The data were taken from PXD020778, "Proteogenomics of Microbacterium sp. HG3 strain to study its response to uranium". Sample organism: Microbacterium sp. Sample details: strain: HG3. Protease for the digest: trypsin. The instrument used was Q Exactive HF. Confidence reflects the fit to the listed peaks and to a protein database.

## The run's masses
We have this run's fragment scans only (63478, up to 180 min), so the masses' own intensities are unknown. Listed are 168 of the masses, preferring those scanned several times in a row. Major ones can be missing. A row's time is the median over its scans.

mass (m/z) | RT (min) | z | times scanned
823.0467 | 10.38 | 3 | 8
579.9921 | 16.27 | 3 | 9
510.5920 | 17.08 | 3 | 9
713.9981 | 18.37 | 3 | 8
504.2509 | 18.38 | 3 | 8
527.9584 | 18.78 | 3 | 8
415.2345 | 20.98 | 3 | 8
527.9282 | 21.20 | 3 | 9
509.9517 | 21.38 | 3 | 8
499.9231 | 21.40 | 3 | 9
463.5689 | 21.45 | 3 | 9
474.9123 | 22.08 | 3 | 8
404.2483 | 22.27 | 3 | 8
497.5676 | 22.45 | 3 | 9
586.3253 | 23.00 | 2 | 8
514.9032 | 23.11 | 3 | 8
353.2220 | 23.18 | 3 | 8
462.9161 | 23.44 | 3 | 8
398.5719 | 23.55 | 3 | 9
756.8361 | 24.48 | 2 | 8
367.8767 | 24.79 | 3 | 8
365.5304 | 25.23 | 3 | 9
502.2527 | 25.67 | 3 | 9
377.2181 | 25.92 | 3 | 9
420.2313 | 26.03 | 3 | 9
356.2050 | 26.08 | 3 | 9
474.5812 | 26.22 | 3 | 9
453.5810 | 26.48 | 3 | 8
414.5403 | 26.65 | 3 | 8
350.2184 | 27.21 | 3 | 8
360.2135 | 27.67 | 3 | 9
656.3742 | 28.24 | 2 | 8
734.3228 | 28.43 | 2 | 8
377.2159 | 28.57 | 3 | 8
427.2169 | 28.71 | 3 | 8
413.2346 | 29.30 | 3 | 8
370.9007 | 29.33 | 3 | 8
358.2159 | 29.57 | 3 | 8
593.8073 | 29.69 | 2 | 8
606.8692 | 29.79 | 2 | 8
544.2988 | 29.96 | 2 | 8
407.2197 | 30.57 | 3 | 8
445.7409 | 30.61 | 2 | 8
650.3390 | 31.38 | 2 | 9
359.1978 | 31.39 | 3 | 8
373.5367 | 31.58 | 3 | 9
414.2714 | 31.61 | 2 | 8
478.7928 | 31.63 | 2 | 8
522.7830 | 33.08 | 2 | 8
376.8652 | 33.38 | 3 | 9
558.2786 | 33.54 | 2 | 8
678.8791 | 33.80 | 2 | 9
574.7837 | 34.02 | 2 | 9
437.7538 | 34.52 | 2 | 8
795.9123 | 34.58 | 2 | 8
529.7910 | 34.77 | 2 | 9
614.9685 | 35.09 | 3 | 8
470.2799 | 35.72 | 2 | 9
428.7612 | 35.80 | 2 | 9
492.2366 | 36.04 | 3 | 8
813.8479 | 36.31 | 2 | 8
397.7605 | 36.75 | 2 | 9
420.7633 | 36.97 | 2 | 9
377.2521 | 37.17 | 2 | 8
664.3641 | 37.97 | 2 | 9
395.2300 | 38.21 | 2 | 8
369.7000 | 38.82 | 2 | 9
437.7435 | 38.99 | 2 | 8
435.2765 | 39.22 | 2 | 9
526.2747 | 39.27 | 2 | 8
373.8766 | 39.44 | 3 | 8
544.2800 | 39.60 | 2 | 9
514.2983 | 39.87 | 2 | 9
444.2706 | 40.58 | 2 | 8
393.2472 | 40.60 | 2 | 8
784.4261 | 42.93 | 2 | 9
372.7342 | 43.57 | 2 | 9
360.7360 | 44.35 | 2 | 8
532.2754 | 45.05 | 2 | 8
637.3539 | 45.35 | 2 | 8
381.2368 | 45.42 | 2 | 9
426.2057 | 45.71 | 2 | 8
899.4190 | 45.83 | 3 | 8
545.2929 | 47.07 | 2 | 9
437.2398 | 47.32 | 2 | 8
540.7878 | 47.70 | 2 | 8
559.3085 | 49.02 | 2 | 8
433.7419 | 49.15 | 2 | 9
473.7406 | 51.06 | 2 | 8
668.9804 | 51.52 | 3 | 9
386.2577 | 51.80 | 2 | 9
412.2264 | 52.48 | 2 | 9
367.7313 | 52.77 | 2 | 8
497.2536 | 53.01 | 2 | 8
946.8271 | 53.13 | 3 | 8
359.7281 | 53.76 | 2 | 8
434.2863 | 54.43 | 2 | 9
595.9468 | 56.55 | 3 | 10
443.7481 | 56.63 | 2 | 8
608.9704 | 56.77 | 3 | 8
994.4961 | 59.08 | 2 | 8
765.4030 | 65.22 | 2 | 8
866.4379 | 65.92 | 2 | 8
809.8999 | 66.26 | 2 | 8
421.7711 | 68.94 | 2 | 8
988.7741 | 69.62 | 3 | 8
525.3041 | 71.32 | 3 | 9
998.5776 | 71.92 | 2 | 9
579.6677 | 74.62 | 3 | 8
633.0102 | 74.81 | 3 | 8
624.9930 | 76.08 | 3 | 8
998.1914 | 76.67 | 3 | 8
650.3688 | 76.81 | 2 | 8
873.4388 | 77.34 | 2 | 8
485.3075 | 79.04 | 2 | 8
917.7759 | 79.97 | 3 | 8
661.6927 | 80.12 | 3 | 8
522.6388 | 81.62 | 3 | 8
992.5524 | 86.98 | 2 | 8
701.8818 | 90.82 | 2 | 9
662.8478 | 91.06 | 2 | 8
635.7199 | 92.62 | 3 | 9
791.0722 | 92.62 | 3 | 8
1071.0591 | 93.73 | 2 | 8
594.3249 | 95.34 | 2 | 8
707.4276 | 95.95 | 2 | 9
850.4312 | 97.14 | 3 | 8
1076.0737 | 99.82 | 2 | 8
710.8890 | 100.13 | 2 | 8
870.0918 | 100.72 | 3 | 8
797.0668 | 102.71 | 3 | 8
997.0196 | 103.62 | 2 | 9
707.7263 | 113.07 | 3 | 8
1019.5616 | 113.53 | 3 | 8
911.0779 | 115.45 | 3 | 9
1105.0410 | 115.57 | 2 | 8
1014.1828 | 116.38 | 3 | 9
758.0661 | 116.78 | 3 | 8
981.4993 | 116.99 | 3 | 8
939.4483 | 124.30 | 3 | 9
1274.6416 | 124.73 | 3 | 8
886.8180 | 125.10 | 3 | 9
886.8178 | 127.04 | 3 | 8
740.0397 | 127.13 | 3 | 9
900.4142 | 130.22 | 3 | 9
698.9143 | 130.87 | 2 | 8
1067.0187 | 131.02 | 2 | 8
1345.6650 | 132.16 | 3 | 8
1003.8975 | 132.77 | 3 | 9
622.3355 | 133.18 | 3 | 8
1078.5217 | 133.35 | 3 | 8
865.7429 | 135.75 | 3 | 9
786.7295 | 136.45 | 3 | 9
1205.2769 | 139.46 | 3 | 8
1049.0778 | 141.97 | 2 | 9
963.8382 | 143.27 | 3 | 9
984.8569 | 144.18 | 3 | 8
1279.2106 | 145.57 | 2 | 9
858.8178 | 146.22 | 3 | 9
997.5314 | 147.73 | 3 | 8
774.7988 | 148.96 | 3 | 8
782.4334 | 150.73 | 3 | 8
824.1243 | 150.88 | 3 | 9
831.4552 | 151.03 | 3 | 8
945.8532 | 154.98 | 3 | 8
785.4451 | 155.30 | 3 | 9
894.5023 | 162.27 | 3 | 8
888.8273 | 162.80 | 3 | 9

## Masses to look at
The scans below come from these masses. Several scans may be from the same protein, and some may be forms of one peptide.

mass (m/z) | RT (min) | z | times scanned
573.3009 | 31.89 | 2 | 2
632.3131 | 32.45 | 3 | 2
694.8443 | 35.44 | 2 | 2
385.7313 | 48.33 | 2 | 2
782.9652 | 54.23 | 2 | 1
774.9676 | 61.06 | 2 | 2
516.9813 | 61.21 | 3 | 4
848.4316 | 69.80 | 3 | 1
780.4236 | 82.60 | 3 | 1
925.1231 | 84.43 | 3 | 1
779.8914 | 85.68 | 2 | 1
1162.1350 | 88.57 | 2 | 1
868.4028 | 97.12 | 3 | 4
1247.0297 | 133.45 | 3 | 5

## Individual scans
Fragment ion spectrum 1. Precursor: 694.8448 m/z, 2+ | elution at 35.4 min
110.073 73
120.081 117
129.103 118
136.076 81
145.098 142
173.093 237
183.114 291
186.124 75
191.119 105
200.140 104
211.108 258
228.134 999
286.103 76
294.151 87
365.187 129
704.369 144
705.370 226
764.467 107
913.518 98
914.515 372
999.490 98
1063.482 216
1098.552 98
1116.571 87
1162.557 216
Rank 1: LNVDENPELAM[Oxidation]K
Reliability: 90%
Annotation:
- y1-H2O, 129.103
- a2, 200.140
- b2-NH3, 211.108
- b2, 228.134
- y2, 294.151
- y3, 365.187
- y6, 704.369

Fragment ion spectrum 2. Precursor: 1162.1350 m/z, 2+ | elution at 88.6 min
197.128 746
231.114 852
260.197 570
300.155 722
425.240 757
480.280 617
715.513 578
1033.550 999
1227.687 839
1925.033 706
Rank 1: MVAPVLDEIQADNPDKITILK
Reliability: 90%
Annotation:
- internal PV, 197.128
- b2, 231.114
- y2, 260.197
- internal PVLD, 425.240
- y6, 715.513
- y11, 1227.687
- y17, 1925.033

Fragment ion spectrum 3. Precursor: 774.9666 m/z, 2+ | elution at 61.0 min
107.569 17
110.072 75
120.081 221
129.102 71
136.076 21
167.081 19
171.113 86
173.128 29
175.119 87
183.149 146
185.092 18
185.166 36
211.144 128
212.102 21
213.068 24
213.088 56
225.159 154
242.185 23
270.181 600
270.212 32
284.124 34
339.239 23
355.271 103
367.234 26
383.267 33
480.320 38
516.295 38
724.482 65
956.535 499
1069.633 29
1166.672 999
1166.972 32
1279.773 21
Rank 1: LGVIPIPTNKPMIR
Reliability: 99%
Annotation:
- b2, 171.113
- y1, 175.119
- internal IP-CO, 183.149
- internal IP, 211.144
- a3, 242.185
- b3, 270.181
- a4, 355.271
- internal GVIP, 367.234
- b4, 383.267
- b5, 480.320
- y4, 516.295
- y8, 956.535
- y9, 1069.633
- y10, 1166.672
- y11, 1279.773

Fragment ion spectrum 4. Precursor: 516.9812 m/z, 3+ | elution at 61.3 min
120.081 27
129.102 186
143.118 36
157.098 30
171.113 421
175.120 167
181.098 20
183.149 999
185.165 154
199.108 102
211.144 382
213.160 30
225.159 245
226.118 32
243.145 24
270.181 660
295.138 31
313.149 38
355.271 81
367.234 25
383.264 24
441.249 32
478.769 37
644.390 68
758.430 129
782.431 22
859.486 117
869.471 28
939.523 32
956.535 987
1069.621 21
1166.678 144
Same neutral mass as scan 3, at another charge and at about the same time. The peaks in common include scan 3's b2, b3, b4, y1, y8, y9 and y10.
Rank 1: LGVIPIPTNKPMIR
Reliability: 99%
Annotation:
- internal GV-CO, 129.102
- a2, 143.118
- internal GV, 157.098
- b2, 171.113
- y1, 175.120
- internal PT-H2O, 181.098
- internal IP-CO, 183.149
- internal VI-CO, 185.165
- internal PT, 199.108
- internal IP, 211.144
- internal VI, 213.160
- internal NK, 243.145
- b3, 270.181
- internal PTN-H2O, 295.138
- internal PTN, 313.149
- a4, 355.271
- internal GVIP, 367.234
- b4, 383.264
- internal PTNK, 441.249
- y8^2, 478.769
- y5, 644.390
- y6, 758.430
- y7, 859.486
- y8-NH3, 939.523
- y8, 956.535
- y9, 1069.621
- y10, 1166.678

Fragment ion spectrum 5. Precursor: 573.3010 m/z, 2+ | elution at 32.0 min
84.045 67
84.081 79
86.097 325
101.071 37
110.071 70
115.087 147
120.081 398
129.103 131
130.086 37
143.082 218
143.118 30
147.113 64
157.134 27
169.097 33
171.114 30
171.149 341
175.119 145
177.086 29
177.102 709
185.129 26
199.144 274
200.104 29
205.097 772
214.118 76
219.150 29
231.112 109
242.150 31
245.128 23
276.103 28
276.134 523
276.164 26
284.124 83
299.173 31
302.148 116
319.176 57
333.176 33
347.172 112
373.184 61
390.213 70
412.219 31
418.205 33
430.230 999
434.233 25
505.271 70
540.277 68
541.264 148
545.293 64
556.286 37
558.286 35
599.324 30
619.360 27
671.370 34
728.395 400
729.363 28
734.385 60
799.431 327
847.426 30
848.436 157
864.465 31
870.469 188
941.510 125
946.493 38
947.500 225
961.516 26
Rank 1: GFAAAGIQPGEK
Reliability: 99%
Annotation:
- immonium E-H2O, 84.045
- immonium K-NH3, 84.081
- immonium L/I, 86.097
- immonium Q, 101.071
- internal AA-CO, 115.087
- immonium F, 120.081
- y1-H2O, 129.103
- y1-NH3, 130.086
- internal AA, 143.082
- internal GI-CO, 143.118
- y1, 147.113
- internal GI, 171.114
- a2, 177.102
- internal AAG, 200.104
- b2, 205.097
- internal AAA, 214.118
- internal IQ, 242.150
- b3, 276.134
- internal PGE, 284.124
- internal GIQ, 299.173
- a4, 319.176
- y3, 333.176
- b4, 347.172
- a5, 390.213
- y4-H2O, 412.219
- b5, 418.205
- y4, 430.230
- y5-H2O, 540.277
- y5-NH3, 541.264
- y5, 558.286
- y6, 671.370
- y7, 728.395
- y8, 799.431
- y9, 870.469
- y10, 941.510
Looks chimeric with: VVVNDLAGTTR (2+, m/z 572.82): y1 175.119, b2 199.144, y2 276.164, y4 434.233, y5 505.271, y8 847.426, y9 946.493

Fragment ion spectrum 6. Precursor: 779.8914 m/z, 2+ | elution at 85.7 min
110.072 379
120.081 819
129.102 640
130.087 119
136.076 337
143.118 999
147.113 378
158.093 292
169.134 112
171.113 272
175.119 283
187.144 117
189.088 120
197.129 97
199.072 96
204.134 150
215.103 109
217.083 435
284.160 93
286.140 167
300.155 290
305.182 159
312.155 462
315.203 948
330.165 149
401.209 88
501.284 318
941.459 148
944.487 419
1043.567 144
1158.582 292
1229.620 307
Rank 1: DTIADVDASGLWPAK
Reliability: 90%
Could also be: DTIADVDASGIWPAK (prob. 10%)
Annotation (first sequence):
- y1-H2O, 129.102
- y1-NH3, 130.087
- internal GL-CO, 143.118
- y1, 147.113
- internal GL, 171.113
- a2, 189.088
- b2-H2O, 199.072
- internal DV, 215.103
- b2, 217.083
- internal ADV, 286.140
- internal IAD, 300.155
- b3-H2O, 312.155
- y3, 315.203
- b3, 330.165
- b4, 401.209
- y4, 501.284
- y9, 944.487
- y11, 1158.582
- y12, 1229.620

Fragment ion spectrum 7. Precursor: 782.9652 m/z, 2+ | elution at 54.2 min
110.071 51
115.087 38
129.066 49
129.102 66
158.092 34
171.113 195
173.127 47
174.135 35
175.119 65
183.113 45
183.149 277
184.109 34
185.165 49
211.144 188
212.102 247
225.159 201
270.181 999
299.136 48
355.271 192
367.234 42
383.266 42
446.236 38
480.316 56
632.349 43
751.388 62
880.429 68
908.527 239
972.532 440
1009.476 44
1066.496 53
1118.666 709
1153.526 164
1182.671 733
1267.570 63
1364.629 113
Compared with scan 4, this peptide measures about 15.99 Da heavier. Recurring here: scan 4's b2, b3, b4 and y1. Moved by the same mass: that scan's y8 to 972.532, y10 to 1182.671.
Rank 1: LGVIPIPTNKPM[Oxidation]IR
Reliability: 90%
Annotation:
- y1-NH3, 158.092
- b2, 171.113
- y1, 175.119
- internal IP-CO, 183.149
- internal IP, 211.144
- b3, 270.181
- a4, 355.271
- internal GVIP, 367.234
- b4, 383.266
- b5, 480.316
- y8-CH4SO, 908.527
- y8, 972.532
- y10-CH4SO, 1118.666
- y10, 1182.671
Looks chimeric with: VTPNSGEEFVAQMR (2+, m/z 782.88): y8 1009.476, y9 1066.496, y10 1153.526, y11 1267.570, y12 1364.629

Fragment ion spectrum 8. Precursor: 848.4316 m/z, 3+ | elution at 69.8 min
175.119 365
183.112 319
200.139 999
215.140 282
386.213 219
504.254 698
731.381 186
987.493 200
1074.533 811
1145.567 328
Rank 1: LADGTAQLATGAQSLASGAQQVSAGNR
Reliability: 60%
Could also be: none of these (prob. 40%)
Annotation:
- y1, 175.119
- y5, 504.254
- y7, 731.381
- y10, 987.493
- y11, 1074.533
- y12, 1145.567

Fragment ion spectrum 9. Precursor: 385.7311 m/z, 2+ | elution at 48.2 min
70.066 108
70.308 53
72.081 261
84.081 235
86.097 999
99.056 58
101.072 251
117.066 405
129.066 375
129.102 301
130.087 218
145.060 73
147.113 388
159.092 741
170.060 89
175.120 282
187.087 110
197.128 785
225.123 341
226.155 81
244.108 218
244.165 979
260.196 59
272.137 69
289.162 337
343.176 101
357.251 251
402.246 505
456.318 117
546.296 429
Rank 1: AGWVLPK
Reliability: 99%
Annotation:
- immonium P, 70.066
- immonium V, 72.081
- immonium K-NH3, 84.081
- immonium L/I, 86.097
- a2, 101.072
- b2, 129.066
- y1-H2O, 129.102
- y1-NH3, 130.087
- y1, 147.113
- immonium W, 159.092
- y2-H2O, 226.155
- internal GW, 244.108
- y2, 244.165
- internal GWV, 343.176
- y3, 357.251
- y4, 456.318

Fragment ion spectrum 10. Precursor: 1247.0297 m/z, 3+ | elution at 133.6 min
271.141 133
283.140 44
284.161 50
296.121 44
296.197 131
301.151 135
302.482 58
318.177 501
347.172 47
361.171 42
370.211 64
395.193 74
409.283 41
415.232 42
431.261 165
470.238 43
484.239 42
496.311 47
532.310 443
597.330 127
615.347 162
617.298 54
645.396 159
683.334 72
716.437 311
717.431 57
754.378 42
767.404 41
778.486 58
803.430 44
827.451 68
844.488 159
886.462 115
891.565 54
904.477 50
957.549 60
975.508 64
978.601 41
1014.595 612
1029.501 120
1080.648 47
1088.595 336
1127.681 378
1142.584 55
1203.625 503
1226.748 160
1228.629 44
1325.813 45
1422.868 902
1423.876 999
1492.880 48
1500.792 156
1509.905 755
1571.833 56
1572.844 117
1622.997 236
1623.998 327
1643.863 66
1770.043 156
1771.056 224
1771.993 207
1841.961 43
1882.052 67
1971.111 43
Rank 1: SKAQTVSTTAIDPTVAAGAAQFLSPVVLGLQALTINGK
Reliability: 99%
Annotation:
- internal AAQ, 271.141
- internal SPV, 284.161
- internal PVV, 296.197
- y3-NH3, 301.151
- y3, 318.177
- internal AQF, 347.172
- internal STTA, 361.171
- internal GLQA, 370.211
- internal PVVL, 409.283
- b4, 415.232
- y4, 431.261
- y5, 532.310
- b6-H2O, 597.330
- b6, 615.347
- y6, 645.396
- y7, 716.437
- b8, 803.430
- y8, 844.488
- b9-H2O, 886.462
- b9, 904.477
- b10, 975.508
- y10, 1014.595
- b11, 1088.595
- y11, 1127.681
- b12, 1203.625
- y12, 1226.748
- y13, 1325.813
- y14, 1422.868
- y14+i, 1423.876
- y15-NH3, 1492.880
- b15, 1500.792
- y15, 1509.905
- b16, 1571.833
- y16, 1622.997
- y16+i, 1623.998
- y17, 1770.043
- y17+i, 1771.056
- b20, 1841.961

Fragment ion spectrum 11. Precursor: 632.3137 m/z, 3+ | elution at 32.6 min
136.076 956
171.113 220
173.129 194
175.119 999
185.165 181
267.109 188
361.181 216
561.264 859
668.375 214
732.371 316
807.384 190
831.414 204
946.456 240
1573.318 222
Rank 1: VALHEADAAADAAKAEADR
Reliability: 90%
Annotation:
- b2, 171.113
- y1, 175.119
- internal HE, 267.109
- y3, 361.181
- y5, 561.264
- y9, 946.456

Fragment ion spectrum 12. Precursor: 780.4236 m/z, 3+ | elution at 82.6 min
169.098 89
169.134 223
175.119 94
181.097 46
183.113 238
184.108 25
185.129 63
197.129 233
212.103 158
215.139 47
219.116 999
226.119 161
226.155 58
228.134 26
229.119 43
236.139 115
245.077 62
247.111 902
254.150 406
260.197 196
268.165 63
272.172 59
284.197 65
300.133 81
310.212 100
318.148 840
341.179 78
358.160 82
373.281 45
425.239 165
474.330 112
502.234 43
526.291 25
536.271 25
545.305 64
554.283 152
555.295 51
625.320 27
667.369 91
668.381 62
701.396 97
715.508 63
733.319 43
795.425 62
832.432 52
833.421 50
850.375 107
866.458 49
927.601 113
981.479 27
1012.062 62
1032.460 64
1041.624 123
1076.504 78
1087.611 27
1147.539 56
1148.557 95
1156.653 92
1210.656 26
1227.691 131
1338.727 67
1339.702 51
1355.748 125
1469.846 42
Compared with scan 2, the neutral mass is about 15.99 Da heavier. The peaks in common include scan 2's y2, y6 and y11. Moved by the same mass: that scan's b2 to 247.111.
Rank 1: M[Oxidation]VAPVLDEIQADNPDKITILK
Reliability: 99%
Annotation:
- internal AP, 169.098
- internal PV-CO, 169.134
- b2-CH4SO, 183.113
- internal NP-CO, 184.108
- internal PV, 197.129
- internal NP, 212.103
- internal IT, 215.139
- a2, 219.116
- internal LD, 229.119
- internal DE, 245.077
- b2, 247.111
- b3-CH4SO, 254.150
- y2, 260.197
- internal VAP, 268.165
- b3-H2O, 300.133
- internal PVL, 310.212
- b3, 318.148
- internal PDK, 341.179
- internal LDE, 358.160
- y3, 373.281
- internal PVLD, 425.239
- y4, 474.330
- internal PVLDE, 554.283
- internal PVLDEI, 667.369
- y6, 715.508
- y8, 927.601
- y9, 1041.624
- y20-H2O^2, 1087.611
- y10, 1156.653
- y11-NH3, 1210.656
- y11, 1227.691
- y12-NH3, 1338.727
- y12, 1355.748

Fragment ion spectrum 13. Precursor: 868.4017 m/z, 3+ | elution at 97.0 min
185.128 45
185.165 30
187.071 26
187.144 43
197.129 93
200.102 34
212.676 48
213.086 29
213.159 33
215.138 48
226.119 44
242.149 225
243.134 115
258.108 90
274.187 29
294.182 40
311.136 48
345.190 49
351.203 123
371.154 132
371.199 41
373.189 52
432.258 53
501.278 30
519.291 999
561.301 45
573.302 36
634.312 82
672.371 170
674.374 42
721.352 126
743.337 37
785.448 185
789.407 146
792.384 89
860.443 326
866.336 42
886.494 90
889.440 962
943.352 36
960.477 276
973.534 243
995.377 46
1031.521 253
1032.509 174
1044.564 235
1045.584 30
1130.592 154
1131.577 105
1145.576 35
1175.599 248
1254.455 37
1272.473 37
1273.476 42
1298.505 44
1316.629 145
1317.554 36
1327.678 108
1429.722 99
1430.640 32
Rank 1: unidentified
Seems to contain ions of: RESTVVLTSGDGGGLMAIADLESAVR (3+, m/z 868.78): y2 274.187, y4 432.258, y5 561.301, b5 573.302, b6 672.371, b7 785.448, y7 789.407, y8 860.443, b8 886.494, b9 973.534, y10 1044.564, b11 1145.576, b15 1429.722

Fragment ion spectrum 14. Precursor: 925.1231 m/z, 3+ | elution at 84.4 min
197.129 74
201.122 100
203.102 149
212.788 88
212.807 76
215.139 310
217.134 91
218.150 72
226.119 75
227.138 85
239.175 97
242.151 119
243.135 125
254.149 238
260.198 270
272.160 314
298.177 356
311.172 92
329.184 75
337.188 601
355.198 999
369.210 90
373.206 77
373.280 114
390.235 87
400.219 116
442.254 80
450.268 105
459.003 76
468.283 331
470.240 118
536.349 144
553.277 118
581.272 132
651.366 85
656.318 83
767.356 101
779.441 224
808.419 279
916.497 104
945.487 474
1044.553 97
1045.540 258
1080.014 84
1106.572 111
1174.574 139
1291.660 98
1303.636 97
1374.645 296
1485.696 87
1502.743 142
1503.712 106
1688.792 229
Rank 1: AVTTIEPAGPFWQAEEEHQDYLIK as its M+1 isotope
Reliability: 90%
Could also be: AVTTIEPAGPFWQ[Deamidated]AEEEHQDYLIK (prob. 5%)
Annotation (first sequence):
- internal TI-H2O, 197.129
- internal VT, 201.122
- internal TT, 203.102
- internal TI, 215.139
- internal PAG, 226.119
- internal IE, 243.135
- b3-H2O, 254.149
- y2, 260.198
- b3, 272.160
- b4-H2O, 355.198
- b4, 373.206
- y3, 373.280
- b5-H2O, 468.283
- internal PAGPF, 470.240
- y4, 536.349
- y5, 651.366
- internal PAGPFW, 656.318
- y6, 779.441
- y7, 916.497
- y8, 1045.540
- y9, 1174.574
- y10, 1303.636
- y11, 1374.645
- y12-NH3, 1485.696
- y13, 1688.792

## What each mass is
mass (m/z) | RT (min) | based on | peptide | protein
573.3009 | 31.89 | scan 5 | GFAAAGIQPGEK | -
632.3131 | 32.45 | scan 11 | VALHEADAAADAAKAEADR | -
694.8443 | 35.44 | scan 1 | LNVDENPELAM[Oxidation]K | trxA
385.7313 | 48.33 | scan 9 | AGWVLPK | msrA
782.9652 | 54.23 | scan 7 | LGVIPIPTNKPM[Oxidation]IR | -
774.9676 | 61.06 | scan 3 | LGVIPIPTNKPMIR | -
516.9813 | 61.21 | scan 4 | LGVIPIPTNKPMIR | -
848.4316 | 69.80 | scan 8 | LADGTAQLATGAQSLASGAQQVSAGNR (uncertain) | -
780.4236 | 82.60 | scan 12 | M[Oxidation]VAPVLDEIQADNPDKITILK | trxA
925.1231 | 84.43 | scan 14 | AVTTIEPAGPFWQAEEEHQDYLIK as its M+1 isotope | msrA
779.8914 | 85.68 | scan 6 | DTIADVDASGLWPAK | msrA
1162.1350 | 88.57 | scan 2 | MVAPVLDEIQADNPDKITILK | trxA
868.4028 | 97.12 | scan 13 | no label | -
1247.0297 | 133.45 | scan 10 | SKAQTVSTTAIDPTVAAGAAQFLSPVVLGLQALTINGK | -

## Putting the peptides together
- Scans 1, 2 and 12: 2 peptides of Thioredoxin (trxA, A0ACD4B5X6, Microbacterium maritypicum). These scans cover residues 36-68 of its 107 residues.
- Scans 6, 9 and 14: 3 peptides of Peptide-methionine (S)-S-oxide reductase MsrA (msrA, A0ACD4B5A0, Microbacterium maritypicum). These scans cover residues 118-156 and 168-174 of its 181 residues.